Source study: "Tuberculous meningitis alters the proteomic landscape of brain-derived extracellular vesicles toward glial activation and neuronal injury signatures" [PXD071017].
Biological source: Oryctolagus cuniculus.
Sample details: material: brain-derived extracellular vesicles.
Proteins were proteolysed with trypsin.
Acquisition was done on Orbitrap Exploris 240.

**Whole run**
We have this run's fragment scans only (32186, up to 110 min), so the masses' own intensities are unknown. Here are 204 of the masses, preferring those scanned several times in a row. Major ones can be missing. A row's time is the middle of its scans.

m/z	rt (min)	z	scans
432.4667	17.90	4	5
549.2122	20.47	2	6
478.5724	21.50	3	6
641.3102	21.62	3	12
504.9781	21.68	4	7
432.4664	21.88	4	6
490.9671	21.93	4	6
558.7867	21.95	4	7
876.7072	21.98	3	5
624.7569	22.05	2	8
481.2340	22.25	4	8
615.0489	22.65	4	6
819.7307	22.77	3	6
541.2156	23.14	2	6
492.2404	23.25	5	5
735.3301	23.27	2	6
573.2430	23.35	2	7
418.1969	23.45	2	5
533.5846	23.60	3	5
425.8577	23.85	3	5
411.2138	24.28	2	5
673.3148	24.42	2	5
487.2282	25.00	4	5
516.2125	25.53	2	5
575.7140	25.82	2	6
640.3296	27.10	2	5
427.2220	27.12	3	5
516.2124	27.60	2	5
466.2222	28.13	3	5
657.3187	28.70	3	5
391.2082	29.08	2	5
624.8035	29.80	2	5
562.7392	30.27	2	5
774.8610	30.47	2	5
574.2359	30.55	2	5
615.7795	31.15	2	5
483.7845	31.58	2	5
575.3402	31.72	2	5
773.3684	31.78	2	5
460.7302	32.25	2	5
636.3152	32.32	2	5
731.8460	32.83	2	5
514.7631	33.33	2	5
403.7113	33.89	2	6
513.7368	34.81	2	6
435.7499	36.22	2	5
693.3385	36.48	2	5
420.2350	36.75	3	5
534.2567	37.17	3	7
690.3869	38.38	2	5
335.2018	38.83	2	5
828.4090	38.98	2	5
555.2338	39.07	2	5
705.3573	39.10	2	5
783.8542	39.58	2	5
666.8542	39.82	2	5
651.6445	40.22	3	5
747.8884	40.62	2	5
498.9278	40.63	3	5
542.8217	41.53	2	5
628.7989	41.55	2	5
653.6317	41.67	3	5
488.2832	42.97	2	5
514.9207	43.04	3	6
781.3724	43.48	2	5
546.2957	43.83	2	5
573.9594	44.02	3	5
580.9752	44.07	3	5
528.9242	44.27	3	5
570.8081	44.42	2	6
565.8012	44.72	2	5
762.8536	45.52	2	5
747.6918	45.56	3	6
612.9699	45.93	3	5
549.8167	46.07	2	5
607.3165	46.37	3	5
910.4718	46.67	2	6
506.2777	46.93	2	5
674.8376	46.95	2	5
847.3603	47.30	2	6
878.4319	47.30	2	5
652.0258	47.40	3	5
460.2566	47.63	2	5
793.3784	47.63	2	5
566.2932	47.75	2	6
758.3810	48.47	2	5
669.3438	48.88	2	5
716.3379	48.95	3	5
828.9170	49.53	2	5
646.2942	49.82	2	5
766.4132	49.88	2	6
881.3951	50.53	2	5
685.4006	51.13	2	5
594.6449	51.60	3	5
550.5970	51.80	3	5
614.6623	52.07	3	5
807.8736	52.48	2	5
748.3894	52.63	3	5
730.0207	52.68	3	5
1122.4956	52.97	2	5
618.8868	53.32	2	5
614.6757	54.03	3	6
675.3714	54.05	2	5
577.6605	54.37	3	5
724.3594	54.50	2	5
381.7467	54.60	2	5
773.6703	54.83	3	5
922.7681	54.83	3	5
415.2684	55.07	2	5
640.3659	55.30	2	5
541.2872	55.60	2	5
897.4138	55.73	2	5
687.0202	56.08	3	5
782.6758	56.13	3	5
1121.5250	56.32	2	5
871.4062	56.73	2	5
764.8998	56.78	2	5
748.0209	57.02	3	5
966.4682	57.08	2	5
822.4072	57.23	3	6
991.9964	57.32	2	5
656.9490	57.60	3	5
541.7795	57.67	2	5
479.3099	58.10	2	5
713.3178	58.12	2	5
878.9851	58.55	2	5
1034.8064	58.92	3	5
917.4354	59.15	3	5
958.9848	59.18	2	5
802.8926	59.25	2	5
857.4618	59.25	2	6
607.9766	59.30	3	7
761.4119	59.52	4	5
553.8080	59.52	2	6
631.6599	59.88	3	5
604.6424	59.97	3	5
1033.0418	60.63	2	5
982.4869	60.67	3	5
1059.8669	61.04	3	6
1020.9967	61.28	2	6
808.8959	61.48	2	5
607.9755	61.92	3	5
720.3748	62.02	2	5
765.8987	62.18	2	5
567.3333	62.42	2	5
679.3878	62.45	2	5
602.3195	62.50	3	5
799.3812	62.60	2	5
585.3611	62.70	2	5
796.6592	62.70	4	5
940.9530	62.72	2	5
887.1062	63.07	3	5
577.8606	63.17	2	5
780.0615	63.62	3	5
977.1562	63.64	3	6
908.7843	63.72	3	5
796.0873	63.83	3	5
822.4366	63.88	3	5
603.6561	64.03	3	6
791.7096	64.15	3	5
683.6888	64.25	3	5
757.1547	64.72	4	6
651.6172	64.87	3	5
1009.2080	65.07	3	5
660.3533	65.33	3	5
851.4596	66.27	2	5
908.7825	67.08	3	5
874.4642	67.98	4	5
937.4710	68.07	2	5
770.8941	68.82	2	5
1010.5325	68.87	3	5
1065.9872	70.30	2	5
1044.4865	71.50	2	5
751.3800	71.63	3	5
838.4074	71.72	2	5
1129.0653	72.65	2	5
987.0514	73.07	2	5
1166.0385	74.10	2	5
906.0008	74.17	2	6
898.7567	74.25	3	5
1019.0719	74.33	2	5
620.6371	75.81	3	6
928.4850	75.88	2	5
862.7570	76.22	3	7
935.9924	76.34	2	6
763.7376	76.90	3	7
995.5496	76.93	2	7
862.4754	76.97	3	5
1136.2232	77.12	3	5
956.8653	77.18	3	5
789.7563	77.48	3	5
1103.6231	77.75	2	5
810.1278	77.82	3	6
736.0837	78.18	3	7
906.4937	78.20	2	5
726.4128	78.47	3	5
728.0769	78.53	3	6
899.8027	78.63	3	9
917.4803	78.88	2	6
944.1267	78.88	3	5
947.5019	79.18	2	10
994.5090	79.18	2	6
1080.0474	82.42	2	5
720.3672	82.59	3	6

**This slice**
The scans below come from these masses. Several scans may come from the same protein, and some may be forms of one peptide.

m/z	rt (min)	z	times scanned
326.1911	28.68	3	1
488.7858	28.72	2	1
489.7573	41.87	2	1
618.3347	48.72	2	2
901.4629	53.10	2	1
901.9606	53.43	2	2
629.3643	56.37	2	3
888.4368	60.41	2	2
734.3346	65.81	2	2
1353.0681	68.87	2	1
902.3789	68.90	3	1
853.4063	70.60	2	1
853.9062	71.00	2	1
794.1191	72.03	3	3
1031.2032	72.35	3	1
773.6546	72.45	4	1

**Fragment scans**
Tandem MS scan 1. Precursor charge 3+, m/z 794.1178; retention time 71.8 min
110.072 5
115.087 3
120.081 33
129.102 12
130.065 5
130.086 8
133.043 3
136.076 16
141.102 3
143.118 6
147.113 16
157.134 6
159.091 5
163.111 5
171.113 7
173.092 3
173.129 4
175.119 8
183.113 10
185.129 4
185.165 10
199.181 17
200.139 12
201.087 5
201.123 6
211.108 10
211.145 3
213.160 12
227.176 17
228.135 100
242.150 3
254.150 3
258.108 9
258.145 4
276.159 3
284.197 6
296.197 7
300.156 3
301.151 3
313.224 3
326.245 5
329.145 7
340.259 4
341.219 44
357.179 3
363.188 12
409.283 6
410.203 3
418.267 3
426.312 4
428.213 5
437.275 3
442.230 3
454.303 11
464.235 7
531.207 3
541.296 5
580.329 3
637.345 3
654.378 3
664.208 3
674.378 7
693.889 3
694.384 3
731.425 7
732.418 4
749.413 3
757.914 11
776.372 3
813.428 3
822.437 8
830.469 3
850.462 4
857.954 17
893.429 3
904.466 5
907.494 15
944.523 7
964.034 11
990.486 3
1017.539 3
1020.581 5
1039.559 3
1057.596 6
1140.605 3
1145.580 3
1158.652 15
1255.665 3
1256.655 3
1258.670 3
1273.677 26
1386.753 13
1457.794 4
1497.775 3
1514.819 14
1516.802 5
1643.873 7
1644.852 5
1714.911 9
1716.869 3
Leading candidate: LNIIIVAEGAIDTLNRPITSEK (confidence 99%)
Fragment annotation: y1-H2O 129.102 | y1-NH3 130.086 | int(VA-CO) 143.118 | y1 147.113 | int(AI-CO) 157.134 | int(VA) 171.113 | y3-H2O 2+ 173.092 | int(AI) 185.129 | int(IV-CO) 185.165 | int(II-CO) 199.181 | a2 200.139 | int(AE) 201.087 | b2-NH3 211.108 | int(PI) 211.145 | int(IV) 213.160 | int(II) 227.176 | b2 228.135 | int(GAI) 242.150 | int(AEG) 258.108 | y2-H2O 258.145 | y2 276.159 | int(IVA) 284.197 | int(VAE) 300.156 | a3 313.224 | int(IIV) 326.245 | int(AEGA) 329.145 | int(III) 340.259 | b3 341.219 | int(VAEG) 357.179 | y3 363.188 | a4 426.312 | b4-NH3 437.275 | b4 454.303 | y4 464.235 | y11 2+ 637.345 | y6 674.378 | y12 2+ 693.889 | y14-NH3 2+ 749.413 | y14 2+ 757.914 | y15-H2O 2+ 813.428 | y15 2+ 822.437 | y7 830.469 | y16 2+ 857.954 | y17 2+ 907.494 | y8 944.523 | y18 2+ 964.034 | y19 2+ 1020.581 | y9 1057.596 | y10 1158.652 | y11-H2O 1255.665 | y11-NH3 1256.655 | y11 1273.677 | y12 1386.753 | y13 1457.794 | y14-NH3 1497.775 | y14 1514.819 | y15 1643.873 | y16 1714.911

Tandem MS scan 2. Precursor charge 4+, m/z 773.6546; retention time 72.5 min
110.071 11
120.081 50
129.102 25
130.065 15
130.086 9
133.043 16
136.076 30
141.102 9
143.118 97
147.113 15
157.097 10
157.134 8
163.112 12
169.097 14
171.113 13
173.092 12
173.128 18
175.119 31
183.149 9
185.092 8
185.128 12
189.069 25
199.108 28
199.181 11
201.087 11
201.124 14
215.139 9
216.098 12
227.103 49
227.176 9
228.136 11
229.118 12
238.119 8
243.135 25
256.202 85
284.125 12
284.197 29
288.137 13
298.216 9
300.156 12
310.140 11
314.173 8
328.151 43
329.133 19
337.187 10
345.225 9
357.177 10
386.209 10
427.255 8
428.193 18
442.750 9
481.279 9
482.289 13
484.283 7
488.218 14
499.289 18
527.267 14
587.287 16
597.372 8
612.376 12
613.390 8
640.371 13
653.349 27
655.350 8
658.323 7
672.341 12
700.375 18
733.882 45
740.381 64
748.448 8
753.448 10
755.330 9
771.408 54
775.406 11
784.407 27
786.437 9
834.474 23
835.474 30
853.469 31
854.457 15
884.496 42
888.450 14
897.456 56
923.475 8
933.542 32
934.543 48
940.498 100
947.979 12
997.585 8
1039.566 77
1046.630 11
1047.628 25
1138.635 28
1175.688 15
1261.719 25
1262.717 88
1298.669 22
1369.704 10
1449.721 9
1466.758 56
Leading candidate: MGVEAVLALLEATPETPAC(cam)VVSLSGNHAVR (confidence 99%)
Fragment annotation: H immonium 110.071 | C(cam) immonium 133.043 | y1 175.119 | b2 189.069 | int(AVL) 284.197 | b3 288.137 | int(LAL) 298.216 | int(VEA) 300.156 | int(TPE-H2O) 310.140 | y9 3+ 314.173 | int(TPE) 328.151 | y3 345.225 | int(GVEA) 357.177 | int(ALLE) 427.255 | y4 482.289 | b5 488.218 | int(PAC(cam)VV) 527.267 | b6 587.287 | y6 653.349 | b7 700.375 | y14 2+ 733.882 | y7 740.381 | b8 771.408 | y15-H2O 2+ 775.406 | y15 2+ 784.407 | y8 853.469 | b9 884.496 | y17-H2O 2+ 888.450 | y17 2+ 897.456 | y9-NH3 923.475 | y9 940.498 | y18 2+ 947.979 | b10 997.585 | y10 1039.566 | y11 1138.635 | y12 1298.669 | y13 1369.704 | y14-NH3 1449.721 | y14 1466.758

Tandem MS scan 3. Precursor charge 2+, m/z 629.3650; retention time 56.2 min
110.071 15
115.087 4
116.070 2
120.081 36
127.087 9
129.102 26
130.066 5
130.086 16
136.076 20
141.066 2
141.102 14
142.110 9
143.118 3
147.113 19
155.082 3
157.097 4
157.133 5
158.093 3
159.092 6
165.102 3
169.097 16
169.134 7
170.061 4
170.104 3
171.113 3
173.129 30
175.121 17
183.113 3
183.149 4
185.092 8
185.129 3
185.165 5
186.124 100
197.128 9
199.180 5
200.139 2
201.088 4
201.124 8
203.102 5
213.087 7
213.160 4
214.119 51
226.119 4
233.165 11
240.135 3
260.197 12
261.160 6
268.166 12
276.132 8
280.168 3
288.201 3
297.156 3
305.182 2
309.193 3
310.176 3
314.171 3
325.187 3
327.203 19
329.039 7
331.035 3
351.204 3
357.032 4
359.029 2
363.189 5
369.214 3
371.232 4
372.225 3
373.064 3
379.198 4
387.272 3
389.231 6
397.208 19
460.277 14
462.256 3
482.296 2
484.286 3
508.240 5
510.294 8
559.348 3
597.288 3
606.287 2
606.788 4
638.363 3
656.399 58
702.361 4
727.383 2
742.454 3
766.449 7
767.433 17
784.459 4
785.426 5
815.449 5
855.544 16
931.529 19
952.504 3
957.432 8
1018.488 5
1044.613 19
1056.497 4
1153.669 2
Leading candidate: NVLFQPVAELK (confidence 99%)
Fragment annotation: F immonium 120.081 | y1-H2O 129.102 | y1-NH3 130.086 | int(VA-CO) 143.118 | y1 147.113 | int(PV-CO) 169.134 | int(VA) 171.113 | int(VL-CO) 185.165 | a2 186.124 | int(PV) 197.128 | int(AE) 201.088 | int(VL) 213.160 | b2 214.119 | int(QP) 226.119 | int(LF-CO) 233.165 | y2 260.197 | int(LF) 261.160 | int(PVA) 268.166 | int(FQ) 276.132 | b3-H2O 309.193 | b3-NH3 310.176 | int(AEL) 314.171 | int(QPV) 325.187 | b3 327.203 | y3-H2O 371.232 | int(PVAE) 397.208 | y4 460.277 | int(PVAEL) 510.294 | y5 559.348 | y6 656.399 | y7-H2O 766.449 | y7-NH3 767.433 | y7 784.459 | y8 931.529 | y9 1044.613

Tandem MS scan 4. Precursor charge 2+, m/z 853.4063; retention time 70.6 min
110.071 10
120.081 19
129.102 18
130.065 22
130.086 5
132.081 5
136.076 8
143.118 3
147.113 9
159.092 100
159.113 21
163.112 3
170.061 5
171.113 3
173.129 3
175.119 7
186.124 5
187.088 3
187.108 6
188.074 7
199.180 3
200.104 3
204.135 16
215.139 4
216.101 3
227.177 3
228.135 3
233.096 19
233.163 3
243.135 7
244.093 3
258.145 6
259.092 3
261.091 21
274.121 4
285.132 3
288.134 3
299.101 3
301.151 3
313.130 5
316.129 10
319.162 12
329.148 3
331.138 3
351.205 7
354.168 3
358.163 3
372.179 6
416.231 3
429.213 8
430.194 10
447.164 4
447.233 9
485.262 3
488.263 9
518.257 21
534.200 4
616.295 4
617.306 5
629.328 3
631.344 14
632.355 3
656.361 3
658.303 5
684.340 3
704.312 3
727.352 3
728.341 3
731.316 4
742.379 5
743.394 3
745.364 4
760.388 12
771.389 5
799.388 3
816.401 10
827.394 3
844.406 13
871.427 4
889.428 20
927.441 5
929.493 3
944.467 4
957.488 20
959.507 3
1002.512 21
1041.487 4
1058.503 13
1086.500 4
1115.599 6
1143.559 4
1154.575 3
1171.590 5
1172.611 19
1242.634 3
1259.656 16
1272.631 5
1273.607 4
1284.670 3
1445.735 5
Leading candidate: MEWSGLLEELAQDGK (confidence 99%)
Fragment annotation: y1-H2O 129.102 | y1-NH3 130.086 | int(GL-CO) 143.118 | y1 147.113 | W immonium 159.092 | int(GL) 171.113 | y2-H2O 186.124 | y2-NH3 187.108 | int(LL-CO) 199.180 | int(AQ) 200.104 | y2 204.135 | int(LE-CO) 215.139 | int(LL) 227.177 | a2 233.096 | int(LE) 243.135 | int(QD) 244.093 | int(SGL) 258.145 | int(EE) 259.092 | b2 261.091 | int(WS) 274.121 | int(EW-CO) 288.134 | y3-H2O 301.151 | int(WSG-H2O) 313.130 | int(EW) 316.129 | y3 319.162 | int(WSG) 331.138 | y7-NH3 2+ 372.179 | y4-H2O 429.213 | y4-NH3 430.194 | b3 447.164 | int(LLEE) 485.262 | y5 518.257 | b4 534.200 | y6 631.344 | b6 704.312 | y7-H2O 742.379 | y7 760.388 | b7-H2O 799.388 | prec-H2O 2+ 844.406 | y8-H2O 871.427 | y8 889.428 | y9 1002.512 | y10 1115.599 | y11 1172.611 | y12-NH3 1242.634 | y12 1259.656 | y13 1445.735
Likely interfering peptide: SVDGKEDLIWELLNQAQEHFGK/3 at m/z 852.77, with y3 351.205 | y4 488.263 | b6 616.295 | y5 617.306 | y6 745.364 | y7 816.401 | y8 944.467 | b9 957.488 | y9 1058.503 | y10 1171.590 | y11 1284.670

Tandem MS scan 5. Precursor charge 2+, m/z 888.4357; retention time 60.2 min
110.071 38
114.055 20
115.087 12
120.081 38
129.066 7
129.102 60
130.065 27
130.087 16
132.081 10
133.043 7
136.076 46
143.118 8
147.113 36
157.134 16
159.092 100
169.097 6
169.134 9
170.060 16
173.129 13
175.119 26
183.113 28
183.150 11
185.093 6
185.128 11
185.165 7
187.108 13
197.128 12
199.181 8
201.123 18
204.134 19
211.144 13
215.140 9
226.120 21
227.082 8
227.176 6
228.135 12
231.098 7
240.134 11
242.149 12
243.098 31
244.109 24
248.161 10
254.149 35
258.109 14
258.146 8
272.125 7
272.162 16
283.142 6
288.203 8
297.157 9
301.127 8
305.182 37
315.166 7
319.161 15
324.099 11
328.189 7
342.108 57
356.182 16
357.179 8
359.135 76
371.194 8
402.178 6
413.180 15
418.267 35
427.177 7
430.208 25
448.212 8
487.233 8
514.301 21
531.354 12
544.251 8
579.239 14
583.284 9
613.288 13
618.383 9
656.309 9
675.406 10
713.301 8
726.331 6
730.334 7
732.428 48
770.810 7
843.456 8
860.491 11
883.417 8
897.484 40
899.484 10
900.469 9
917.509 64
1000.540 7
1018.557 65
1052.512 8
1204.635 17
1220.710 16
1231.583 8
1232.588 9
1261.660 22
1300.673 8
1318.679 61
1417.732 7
Leading candidate: WGDVGGWTGQGGSILGTK (confidence 99%)
Fragment annotation: y1-H2O 129.102 | y1-NH3 130.087 | y1 147.113 | W immonium 159.092 | int(GSI-H2O) 240.134 | b2 244.109 | y2 248.161 | int(LGT-H2O) 254.149 | int(GSI) 258.146 | int(GDV) 272.125 | int(LGT) 272.162 | y3 305.182 | int(GGSI) 315.166 | b3 359.135 | int(GGWT) 402.178 | y4 418.267 | y5 531.354 | y6 618.383 | y7 675.406 | y8 732.428 | y9-NH3 843.456 | y9 860.491 | y10 917.509 | y11-H2O 1000.540 | y11 1018.557 | y12 1204.635 | y13 1261.660 | y14-H2O 1300.673 | y14 1318.679 | y15 1417.732

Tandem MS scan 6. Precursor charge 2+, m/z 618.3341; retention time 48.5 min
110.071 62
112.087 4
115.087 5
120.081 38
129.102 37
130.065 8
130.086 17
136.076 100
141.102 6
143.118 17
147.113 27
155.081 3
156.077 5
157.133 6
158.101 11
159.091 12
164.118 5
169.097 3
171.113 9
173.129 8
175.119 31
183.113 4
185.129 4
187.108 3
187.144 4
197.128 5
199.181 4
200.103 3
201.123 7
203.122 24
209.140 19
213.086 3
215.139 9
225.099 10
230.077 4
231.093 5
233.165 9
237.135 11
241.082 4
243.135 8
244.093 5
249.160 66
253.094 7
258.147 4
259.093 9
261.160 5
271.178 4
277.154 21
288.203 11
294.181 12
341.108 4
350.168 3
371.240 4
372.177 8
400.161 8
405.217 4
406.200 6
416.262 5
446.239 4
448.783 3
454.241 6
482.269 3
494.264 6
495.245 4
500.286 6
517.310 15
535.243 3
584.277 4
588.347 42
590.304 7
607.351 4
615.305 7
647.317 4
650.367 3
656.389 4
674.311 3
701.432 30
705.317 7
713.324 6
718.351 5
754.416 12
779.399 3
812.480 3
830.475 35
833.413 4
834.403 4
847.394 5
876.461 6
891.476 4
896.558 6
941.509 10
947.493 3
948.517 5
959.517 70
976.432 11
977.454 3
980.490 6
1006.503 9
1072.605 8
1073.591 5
Leading candidate: YLEEIATQIR (confidence 99%)
Fragment annotation: R-NH3 immonium 112.087 | Y immonium 136.076 | int(IA-CO) 157.133 | y1 175.119 | int(IA) 185.129 | int(LE-CO) 215.139 | int(EE-H2O) 241.082 | int(LE) 243.135 | a2 249.160 | int(EE) 259.093 | y2-NH3 271.178 | b2 277.154 | y2 288.203 | int(LEE) 372.177 | b3 406.200 | y3 416.262 | y4-NH3 500.286 | y4 517.310 | b4 535.243 | y5 588.347 | y6 701.432 | y7 830.475 | y8-H2O 941.509 | y8 959.517 | y9 1072.605

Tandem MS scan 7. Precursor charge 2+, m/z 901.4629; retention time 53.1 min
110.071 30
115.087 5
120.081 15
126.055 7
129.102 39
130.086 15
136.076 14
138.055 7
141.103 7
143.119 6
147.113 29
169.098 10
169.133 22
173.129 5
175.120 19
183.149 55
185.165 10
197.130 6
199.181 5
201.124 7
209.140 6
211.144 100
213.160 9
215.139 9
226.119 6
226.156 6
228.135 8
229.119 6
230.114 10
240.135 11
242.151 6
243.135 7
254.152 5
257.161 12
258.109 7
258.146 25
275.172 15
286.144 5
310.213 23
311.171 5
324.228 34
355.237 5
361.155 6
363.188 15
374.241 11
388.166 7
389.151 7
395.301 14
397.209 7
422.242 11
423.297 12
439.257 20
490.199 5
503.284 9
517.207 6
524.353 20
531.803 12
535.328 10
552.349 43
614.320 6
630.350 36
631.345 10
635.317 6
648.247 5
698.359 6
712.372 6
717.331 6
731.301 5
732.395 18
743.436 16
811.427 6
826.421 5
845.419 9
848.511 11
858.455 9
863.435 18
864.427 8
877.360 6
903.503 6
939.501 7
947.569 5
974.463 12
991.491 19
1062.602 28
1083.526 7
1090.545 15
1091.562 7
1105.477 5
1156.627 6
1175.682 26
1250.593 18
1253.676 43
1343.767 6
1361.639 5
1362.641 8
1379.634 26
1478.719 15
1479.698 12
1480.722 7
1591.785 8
Leading candidate: LPLVEC(cam)VQMTQEVQK (confidence 99%)
Fragment annotation: y1-H2O 129.102 | y1-NH3 130.086 | y1 147.113 | a2 183.149 | int(LV-CO) 185.165 | int(VE-CO) 201.124 | b2 211.144 | int(LV) 213.160 | int(VQ) 228.135 | int(VE) 229.119 | int(TQ) 230.114 | y2-H2O 257.161 | int(QE) 258.109 | y2-NH3 258.146 | y2 275.172 | int(PLV) 310.213 | b3 324.228 | int(QMT) 361.155 | y3 374.241 | int(C(cam)VQ) 388.166 | int(VEC(cam)) 389.151 | a4 395.301 | b4 423.297 | int(PLVE) 439.257 | int(MTQE) 490.199 | y4 503.284 | int(EC(cam)VQ) 517.207 | b5 552.349 | y5-NH3 614.320 | y5 631.345 | int(PLVEC(cam)V) 698.359 | b6 712.372 | y6 732.395 | y7-H2O 845.419 | y7 863.435 | b8 939.501 | y8-NH3 974.463 | y8 991.491 | y9 1090.545 | y10 1250.593 | y11-H2O 1361.639 | y11-H2O 13C 1362.641 | y11 1379.634 | y12 1478.719 | y13 1591.785

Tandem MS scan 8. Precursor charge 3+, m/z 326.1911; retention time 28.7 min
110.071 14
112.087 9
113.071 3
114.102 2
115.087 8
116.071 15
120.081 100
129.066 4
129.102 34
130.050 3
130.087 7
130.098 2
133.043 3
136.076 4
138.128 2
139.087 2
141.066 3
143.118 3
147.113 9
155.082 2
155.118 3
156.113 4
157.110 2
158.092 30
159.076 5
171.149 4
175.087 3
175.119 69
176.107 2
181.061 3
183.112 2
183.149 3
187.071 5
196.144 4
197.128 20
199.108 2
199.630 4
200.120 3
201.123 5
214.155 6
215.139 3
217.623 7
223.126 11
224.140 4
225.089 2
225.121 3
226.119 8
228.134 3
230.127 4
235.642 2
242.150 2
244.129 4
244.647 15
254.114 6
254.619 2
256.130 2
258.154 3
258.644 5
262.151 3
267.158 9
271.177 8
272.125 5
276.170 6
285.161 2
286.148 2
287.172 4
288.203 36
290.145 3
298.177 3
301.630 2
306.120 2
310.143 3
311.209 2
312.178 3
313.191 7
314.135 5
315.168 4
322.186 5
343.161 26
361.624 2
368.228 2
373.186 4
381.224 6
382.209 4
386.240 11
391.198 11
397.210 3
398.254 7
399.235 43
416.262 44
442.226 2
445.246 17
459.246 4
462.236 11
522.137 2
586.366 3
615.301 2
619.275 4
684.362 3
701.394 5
Leading candidate: FKDAVQLR (confidence 99%)
Fragment annotation: R-NH3 immonium 112.087 | F immonium 120.081 | y1-H2O 157.110 | y1-NH3 158.092 | int(DA-CO) 159.076 | y1 175.119 | int(DA) 187.071 | y3-NH3 2+ 200.120 | int(QL-CO) 214.155 | int(VQ) 228.134 | int(QL) 242.150 | int(KD) 244.129 | y2-NH3 271.177 | b2 276.170 | y2 288.203 | int(KDA) 315.168 | b3-H2O 373.186 | b3 391.198 | y3-H2O 398.254 | y3-NH3 399.235 | y3 416.262 | b4 462.236 | y5 586.366 | y6-NH3 684.362 | y6 701.394

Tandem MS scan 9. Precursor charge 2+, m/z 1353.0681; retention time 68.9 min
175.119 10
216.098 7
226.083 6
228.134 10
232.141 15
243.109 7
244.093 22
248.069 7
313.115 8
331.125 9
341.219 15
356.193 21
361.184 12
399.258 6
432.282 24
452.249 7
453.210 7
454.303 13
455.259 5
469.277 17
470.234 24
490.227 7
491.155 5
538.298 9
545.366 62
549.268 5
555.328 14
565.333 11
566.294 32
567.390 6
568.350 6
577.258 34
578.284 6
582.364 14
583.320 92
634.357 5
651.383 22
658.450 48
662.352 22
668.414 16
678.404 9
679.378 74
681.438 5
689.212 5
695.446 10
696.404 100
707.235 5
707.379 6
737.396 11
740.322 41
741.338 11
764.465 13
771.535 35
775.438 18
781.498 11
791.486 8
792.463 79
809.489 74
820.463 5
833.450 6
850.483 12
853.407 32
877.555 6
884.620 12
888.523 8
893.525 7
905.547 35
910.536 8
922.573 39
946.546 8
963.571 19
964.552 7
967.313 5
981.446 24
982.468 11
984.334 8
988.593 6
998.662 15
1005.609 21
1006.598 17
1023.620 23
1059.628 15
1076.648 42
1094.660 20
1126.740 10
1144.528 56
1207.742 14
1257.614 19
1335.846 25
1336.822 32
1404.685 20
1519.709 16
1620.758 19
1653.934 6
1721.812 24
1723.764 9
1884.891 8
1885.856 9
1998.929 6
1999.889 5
Leading candidate: NESC(cam)SENYTTDFIYQLYSEEGR (confidence 99%)
Fragment annotation: y1 175.119 | a2 216.098 | b2-H2O 226.083 | y2 232.141 | b2 244.093 | b3-H2O 313.115 | b3 331.125 | y3 361.184 | y4 490.227 | b4 491.155 | y5 577.258 | b6 707.235 | y6 740.322 | y7 853.407 | b8-NH3 967.313 | b8 984.334 | y9 1144.528 | y10 1257.614 | y11 1404.685 | y12 1519.709 | y13 1620.758 | y14 1721.812

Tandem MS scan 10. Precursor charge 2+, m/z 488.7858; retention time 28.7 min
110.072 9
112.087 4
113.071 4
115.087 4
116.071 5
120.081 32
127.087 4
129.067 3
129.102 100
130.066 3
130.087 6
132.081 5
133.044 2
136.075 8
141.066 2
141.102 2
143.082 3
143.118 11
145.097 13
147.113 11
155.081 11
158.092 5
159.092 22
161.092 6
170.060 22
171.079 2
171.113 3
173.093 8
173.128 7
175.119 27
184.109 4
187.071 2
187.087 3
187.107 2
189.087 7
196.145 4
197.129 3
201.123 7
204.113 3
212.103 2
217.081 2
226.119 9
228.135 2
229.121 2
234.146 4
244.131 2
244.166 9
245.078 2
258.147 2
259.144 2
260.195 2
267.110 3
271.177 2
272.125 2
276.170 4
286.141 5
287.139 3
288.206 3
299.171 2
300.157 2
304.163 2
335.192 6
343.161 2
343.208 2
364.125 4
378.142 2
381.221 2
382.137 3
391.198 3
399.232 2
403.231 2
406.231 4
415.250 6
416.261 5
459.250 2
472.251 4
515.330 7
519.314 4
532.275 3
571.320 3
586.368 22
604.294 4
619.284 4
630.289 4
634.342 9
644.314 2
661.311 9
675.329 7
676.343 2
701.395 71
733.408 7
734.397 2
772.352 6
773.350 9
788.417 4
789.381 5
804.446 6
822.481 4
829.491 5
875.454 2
The same neutral mass as scan 8, in a different charge state and at about the same time. Recurring here: scan 8's b2, b3, y1, y2, y3, y5 and y6.
Leading candidate: FKDAVQLR (confidence 90%)
Fragment annotation: R-NH3 immonium 112.087 | F immonium 120.081 | y1-NH3 158.092 | y1 175.119 | b2-NH3 259.144 | y2-NH3 271.177 | b2 276.170 | int(DAV) 286.141 | y2 288.206 | int(AVQ) 299.171 | b3 391.198 | y3-NH3 399.232 | y7 2+ 415.250 | y3 416.261 | y4 515.330 | y5 586.368 | y6 701.395 | y7 829.491
Likely interfering peptide: ATAVDIATSK/2 at m/z 488.77, with y1 147.113 | b2 173.093 | y2 234.146 | b3 244.131 | y3 335.192 | y4 406.231 | y5 519.314 | y6 634.342 | y7 733.408 | y8 804.446

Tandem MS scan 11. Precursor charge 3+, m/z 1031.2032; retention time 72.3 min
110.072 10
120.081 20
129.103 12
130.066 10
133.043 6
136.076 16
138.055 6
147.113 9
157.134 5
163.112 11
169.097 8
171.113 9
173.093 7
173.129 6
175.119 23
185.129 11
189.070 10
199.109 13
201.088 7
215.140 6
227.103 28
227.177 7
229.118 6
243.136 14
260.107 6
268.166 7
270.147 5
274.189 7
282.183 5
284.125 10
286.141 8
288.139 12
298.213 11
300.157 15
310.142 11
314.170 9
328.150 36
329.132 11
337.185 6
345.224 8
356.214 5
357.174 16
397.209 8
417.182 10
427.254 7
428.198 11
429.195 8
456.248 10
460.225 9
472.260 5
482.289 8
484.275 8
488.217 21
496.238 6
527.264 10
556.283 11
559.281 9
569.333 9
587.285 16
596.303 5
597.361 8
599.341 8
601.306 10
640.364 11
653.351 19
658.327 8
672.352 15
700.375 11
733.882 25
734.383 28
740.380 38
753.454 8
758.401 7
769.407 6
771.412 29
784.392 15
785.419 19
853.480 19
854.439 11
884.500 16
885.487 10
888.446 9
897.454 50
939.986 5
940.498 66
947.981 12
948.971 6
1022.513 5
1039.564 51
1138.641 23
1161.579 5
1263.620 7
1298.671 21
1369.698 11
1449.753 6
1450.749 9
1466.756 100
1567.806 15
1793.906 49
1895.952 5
The same neutral mass as scan 2, at another charge and at about the same time. Recurring here: that scan's y11, y12, y13, y14, y14 2+, y15 2+, y17 2+ and y18 2+.
Leading candidate: MGVEAVLALLEATPETPAC(cam)VVSLSGNHAVR (confidence 99%)
Fragment annotation: H immonium 110.072 | C(cam) immonium 133.043 | int(LA-CO) 157.134 | int(PA) 169.097 | int(AV) 171.113 | int(AT) 173.093 | y1 175.119 | int(LA) 185.129 | b2 189.070 | int(TP) 199.109 | int(EA) 201.088 | int(LE-CO) 215.140 | int(PE) 227.103 | int(LL) 227.177 | int(VE) 229.118 | int(LE) 243.136 | int(C(cam)V) 260.107 | int(ATP) 270.147 | y2 274.189 | int(GVE) 286.141 | b3 288.139 | int(LAL) 298.213 | int(VEA) 300.157 | int(TPE-H2O) 310.142 | int(LEA) 314.170 | int(TPE) 328.150 | y3 345.224 | b4 417.182 | int(ALLE) 427.254 | int(PAC(cam)V) 428.198 | a5 460.225 | y4 482.289 | b5 488.217 | int(PETPA) 496.238 | int(PAC(cam)VV) 527.264 | b6 587.285 | y6 653.351 | b7 700.375 | y14 2+ 733.882 | y14 2+ 13C 734.383 | y7 740.380 | b8 771.412 | y15 2+ 784.392 | y8 853.480 | b9 884.500 | y17-H2O 2+ 888.446 | y17 2+ 897.454 | y9 940.498 | y18 2+ 947.981 | y10 1039.564 | y11 1138.641 | y12 1298.671 | y13 1369.698 | y14-NH3 1449.753 | b29-NH3 2+ 1450.749 | y14 1466.756 | y15 1567.806

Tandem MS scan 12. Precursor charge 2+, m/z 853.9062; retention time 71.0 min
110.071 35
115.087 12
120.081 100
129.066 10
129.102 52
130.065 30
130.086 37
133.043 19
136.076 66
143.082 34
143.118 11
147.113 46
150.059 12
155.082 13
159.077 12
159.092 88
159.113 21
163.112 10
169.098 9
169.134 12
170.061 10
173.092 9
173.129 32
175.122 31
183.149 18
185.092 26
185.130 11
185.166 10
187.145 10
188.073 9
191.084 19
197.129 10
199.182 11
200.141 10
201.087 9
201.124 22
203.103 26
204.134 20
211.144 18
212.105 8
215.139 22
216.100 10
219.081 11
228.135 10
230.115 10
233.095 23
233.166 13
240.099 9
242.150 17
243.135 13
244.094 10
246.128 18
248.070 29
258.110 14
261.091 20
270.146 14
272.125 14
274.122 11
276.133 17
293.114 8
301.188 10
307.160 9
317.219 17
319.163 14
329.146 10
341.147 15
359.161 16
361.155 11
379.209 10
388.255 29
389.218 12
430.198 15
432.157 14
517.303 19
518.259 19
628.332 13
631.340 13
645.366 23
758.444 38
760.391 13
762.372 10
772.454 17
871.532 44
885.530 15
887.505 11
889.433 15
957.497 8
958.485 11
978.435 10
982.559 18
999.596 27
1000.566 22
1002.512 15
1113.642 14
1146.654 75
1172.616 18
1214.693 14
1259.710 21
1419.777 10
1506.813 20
Leading candidate: MEWSGLLEELAQDGK at M+1 (confidence 99%)
Fragment annotation: y1-H2O 129.102 | y1-NH3 130.086 | y1 147.113 | W immonium 159.092 | y2 204.134 | a2 233.095 | b2 261.091 | y3 319.163 | y4-NH3 430.198 | y5 518.259 | y6 631.340 | y7 760.391 | y8 889.433 | y9 1002.512 | y11 1172.616

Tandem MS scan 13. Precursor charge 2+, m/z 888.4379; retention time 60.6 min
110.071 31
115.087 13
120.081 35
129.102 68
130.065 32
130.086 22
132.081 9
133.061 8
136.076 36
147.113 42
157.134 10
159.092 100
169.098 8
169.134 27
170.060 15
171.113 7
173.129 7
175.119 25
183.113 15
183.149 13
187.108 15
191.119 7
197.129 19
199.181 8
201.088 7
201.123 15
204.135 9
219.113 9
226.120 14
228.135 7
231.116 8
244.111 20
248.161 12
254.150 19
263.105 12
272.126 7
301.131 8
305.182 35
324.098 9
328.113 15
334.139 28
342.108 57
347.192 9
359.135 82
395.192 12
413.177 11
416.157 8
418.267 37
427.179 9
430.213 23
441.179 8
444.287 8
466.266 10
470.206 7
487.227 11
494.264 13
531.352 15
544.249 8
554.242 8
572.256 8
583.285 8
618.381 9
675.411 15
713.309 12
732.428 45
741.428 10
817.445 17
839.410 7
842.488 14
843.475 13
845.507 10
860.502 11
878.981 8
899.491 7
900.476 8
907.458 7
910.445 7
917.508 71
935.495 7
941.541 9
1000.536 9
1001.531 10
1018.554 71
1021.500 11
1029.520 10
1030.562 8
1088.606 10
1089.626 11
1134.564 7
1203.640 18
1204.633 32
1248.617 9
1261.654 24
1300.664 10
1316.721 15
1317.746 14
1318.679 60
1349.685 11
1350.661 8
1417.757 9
The same precursor as scan 5 and at about the same time. Recurring here: that scan's y7, y8, y10, y11, y12, y13, y14 and y15.
Leading candidate: WGDVGGWTGQGGSILGTK (confidence 99%)
Fragment annotation: y1-H2O 129.102 | y1-NH3 130.086 | y1 147.113 | W immonium 159.092 | int(LG) 171.113 | int(SI-CO) 173.129 | int(SI-H2O) 183.113 | int(SI) 201.123 | b2 244.111 | y2 248.161 | int(GDV) 272.126 | int(GGW) 301.131 | y3 305.182 | b3 359.135 | y4 418.267 | y5 531.352 | a6 544.249 | b6-H2O 554.242 | b6 572.256 | y6 618.381 | y7 675.411 | y8 732.428 | y10-H2O 899.491 | y10-NH3 900.476 | y10 917.508 | y11-H2O 1000.536 | y11-NH3 1001.531 | y11 1018.554 | y12 1204.633 | y13 1261.654 | y14-H2O 1300.664 | y14 1318.679 | y15 1417.757

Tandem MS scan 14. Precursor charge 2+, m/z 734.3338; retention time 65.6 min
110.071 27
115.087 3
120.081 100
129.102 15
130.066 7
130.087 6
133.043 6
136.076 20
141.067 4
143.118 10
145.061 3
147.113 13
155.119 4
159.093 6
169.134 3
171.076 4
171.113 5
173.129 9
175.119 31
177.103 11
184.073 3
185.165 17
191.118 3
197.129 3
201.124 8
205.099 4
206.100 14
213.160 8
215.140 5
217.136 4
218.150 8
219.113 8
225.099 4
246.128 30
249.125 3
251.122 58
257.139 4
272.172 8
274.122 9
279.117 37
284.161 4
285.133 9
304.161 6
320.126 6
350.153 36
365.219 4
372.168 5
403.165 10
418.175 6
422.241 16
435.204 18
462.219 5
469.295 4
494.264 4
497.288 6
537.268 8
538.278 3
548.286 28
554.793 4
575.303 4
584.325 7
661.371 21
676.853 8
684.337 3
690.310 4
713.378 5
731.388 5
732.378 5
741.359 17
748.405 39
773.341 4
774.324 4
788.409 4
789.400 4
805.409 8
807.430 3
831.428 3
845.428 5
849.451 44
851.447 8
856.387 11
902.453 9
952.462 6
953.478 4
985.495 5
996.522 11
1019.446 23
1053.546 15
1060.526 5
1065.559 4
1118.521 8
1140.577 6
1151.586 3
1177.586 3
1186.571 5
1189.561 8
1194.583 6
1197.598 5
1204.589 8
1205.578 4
Leading candidate: MFAVYDGFDGFAK (confidence 99%)
Fragment annotation: F immonium 120.081 | y1-H2O 129.102 | y1-NH3 130.087 | Y immonium 136.076 | y1 147.113 | y2-NH3 201.124 | y2 218.150 | a2 251.122 | b2 279.117 | int(DGF) 320.126 | b3 350.153 | y3 365.219 | y4 422.241 | y5 537.268 | y6 684.337 | y7 741.359 | y8 856.387 | y9 1019.446 | y10 1118.521 | y11 1189.561

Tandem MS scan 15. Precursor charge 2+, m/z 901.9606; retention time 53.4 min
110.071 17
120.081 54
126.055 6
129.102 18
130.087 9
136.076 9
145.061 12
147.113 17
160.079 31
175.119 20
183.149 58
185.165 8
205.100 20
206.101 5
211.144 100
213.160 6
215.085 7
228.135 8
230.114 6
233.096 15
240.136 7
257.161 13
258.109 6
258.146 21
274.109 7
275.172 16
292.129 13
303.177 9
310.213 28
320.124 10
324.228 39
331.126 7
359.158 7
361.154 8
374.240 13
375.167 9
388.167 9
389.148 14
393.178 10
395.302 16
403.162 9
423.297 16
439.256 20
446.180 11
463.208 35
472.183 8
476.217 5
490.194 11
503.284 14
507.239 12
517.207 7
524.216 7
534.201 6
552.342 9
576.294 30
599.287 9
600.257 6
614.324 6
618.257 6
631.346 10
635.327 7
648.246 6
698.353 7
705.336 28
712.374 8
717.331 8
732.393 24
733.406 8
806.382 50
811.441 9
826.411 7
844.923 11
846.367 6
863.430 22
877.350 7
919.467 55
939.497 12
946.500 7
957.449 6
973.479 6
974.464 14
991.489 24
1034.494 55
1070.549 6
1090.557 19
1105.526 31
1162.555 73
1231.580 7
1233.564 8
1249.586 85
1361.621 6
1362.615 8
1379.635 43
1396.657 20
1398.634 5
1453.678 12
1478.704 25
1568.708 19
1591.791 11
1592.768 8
Leading candidate: LPLVEC(cam)VQMTQEVQK at M+1 (confidence 99%)
Fragment annotation: y1-H2O 129.102 | y1-NH3 130.087 | y1 147.113 | a2 183.149 | b2 211.144 | y2-H2O 257.161 | y2-NH3 258.146 | y2 275.172 | int(PLV) 310.213 | b3 324.228 | int(TQE) 359.158 | int(QMT) 361.154 | y3 374.240 | int(C(cam)VQ) 388.167 | int(VEC(cam)) 389.148 | a4 395.302 | b4 423.297 | int(PLVE) 439.256 | int(MTQE) 490.194 | y4 503.284 | int(EC(cam)VQ) 517.207 | b5 552.342 | int(PLVEC(cam)) 599.287 | y5 631.346 | int(PLVEC(cam)V) 698.353 | b6 712.374 | y6 732.393 | b7 811.441 | y14 2+ 844.923 | y7 863.430 | b8 939.497 | y8-H2O 973.479 | y8-NH3 974.464 | y8 991.489 | b9 1070.549 | y9 1090.557 | y10-NH3 1233.564 | y11-H2O 1361.621 | y11-NH3 1362.615 | y11 1379.635 | y12 1478.704 | y13 1591.791

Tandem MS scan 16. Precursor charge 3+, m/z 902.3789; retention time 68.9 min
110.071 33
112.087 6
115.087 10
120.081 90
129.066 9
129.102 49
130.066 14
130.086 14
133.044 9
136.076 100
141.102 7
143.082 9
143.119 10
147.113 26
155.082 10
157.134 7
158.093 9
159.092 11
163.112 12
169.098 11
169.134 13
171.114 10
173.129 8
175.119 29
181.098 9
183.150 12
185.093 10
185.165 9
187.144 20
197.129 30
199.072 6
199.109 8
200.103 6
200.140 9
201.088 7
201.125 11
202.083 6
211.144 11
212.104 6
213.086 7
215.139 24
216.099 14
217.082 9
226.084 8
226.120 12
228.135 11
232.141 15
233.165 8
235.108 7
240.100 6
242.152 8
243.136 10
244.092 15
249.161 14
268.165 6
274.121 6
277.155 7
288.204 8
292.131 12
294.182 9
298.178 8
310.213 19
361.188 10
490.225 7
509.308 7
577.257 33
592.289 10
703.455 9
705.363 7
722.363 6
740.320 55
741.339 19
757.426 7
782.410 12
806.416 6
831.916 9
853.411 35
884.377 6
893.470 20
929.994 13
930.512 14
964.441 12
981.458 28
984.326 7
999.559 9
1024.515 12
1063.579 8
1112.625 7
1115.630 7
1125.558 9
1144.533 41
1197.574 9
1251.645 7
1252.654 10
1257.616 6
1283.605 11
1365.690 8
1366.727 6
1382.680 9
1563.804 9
The same neutral mass as scan 9, at another charge and at about the same time. Shared peaks include scan 9's y2, y3, y4, y5, y6, y7, y9 and y10.
Leading candidate: NESC(cam)SENYTTDFIYQLYSEEGR (confidence 99%)
Fragment annotation: R-NH3 immonium 112.087 | F immonium 120.081 | C(cam) immonium 133.044 | Y immonium 136.076 | y1-NH3 158.093 | y1 175.119 | y3 2+ 181.098 | a2 216.099 | b2-H2O 226.084 | y2 232.141 | b2 244.092 | y3 361.188 | y4 490.225 | y5 577.257 | y6 740.320 | y7 853.411 | y8-NH3 964.441 | y8 981.458 | b8 984.326 | y9 1144.533 | y10 1257.616

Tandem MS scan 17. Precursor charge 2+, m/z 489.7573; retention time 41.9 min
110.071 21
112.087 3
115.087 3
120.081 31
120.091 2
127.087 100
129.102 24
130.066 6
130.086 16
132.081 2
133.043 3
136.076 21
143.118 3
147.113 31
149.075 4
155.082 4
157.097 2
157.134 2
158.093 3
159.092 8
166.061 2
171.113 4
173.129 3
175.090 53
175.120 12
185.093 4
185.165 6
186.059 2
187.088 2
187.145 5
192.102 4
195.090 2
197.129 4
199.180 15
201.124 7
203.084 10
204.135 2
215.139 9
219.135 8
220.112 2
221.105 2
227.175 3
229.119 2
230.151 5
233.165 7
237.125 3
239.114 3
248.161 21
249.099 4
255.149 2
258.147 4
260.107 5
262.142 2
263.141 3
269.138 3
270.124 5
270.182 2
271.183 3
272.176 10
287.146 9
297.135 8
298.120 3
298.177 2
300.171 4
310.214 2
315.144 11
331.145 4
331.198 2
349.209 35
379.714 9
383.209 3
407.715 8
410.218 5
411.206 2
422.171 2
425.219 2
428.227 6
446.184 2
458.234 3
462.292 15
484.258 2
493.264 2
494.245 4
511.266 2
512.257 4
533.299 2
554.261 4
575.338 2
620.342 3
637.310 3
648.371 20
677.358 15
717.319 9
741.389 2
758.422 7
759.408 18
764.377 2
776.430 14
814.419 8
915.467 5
Leading candidate: AMQWITTK (confidence 99%)
Fragment annotation: y1-H2O 129.102 | y1-NH3 130.086 | y1 147.113 | W immonium 159.092 | a2 175.090 | b2 203.084 | y2-H2O 230.151 | y2 248.161 | b3 331.145 | y3-H2O 331.198 | y3 349.209 | y6-H2O 2+ 379.714 | int(QWI) 428.227 | int(MQW) 446.184 | y4 462.292 | y5 648.371 | y6-H2O 758.422 | y6-NH3 759.408 | y6 776.430

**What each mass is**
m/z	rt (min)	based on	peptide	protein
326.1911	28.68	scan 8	FKDAVQLR	PFKP
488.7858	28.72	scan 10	FKDAVQLR	PFKP
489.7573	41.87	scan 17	AMQWITTK	PFKP
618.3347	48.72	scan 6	YLEEIATQIR	PFKP
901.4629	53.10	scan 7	LPLVEC(cam)VQMTQEVQK	PFKP
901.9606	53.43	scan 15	LPLVEC(cam)VQMTQEVQK at M+1	PFKP
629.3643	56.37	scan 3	NVLFQPVAELK	PFKP
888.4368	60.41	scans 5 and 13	WGDVGGWTGQGGSILGTK	PFKP
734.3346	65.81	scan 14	MFAVYDGFDGFAK	PFKP
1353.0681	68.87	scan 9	NESC(cam)SENYTTDFIYQLYSEEGR	PFKP
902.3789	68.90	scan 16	NESC(cam)SENYTTDFIYQLYSEEGR	PFKP
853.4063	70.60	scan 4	MEWSGLLEELAQDGK	PFKP
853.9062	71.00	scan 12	MEWSGLLEELAQDGK at M+1	PFKP
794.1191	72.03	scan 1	LNIIIVAEGAIDTLNRPITSEK	PFKP
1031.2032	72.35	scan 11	MGVEAVLALLEATPETPAC(cam)VVSLSGNHAVR	PFKP
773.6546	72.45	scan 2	MGVEAVLALLEATPETPAC(cam)VVSLSGNHAVR	PFKP

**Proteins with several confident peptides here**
- Scans 1, 2, 3, 4, 5, 6, 7, 8, 9, 10, 11, 12, 13, 14, 15, 16 and 17: 11 peptides of ATP-dependent 6-phosphofructokinase, platelet type (PFKP, P47859). These scans cover residues 139-153, 266-287, 325-369, 376-383, 443-455, 463-480, 487-496, 638-659, 693-700 and 726-736 of its 791 residues.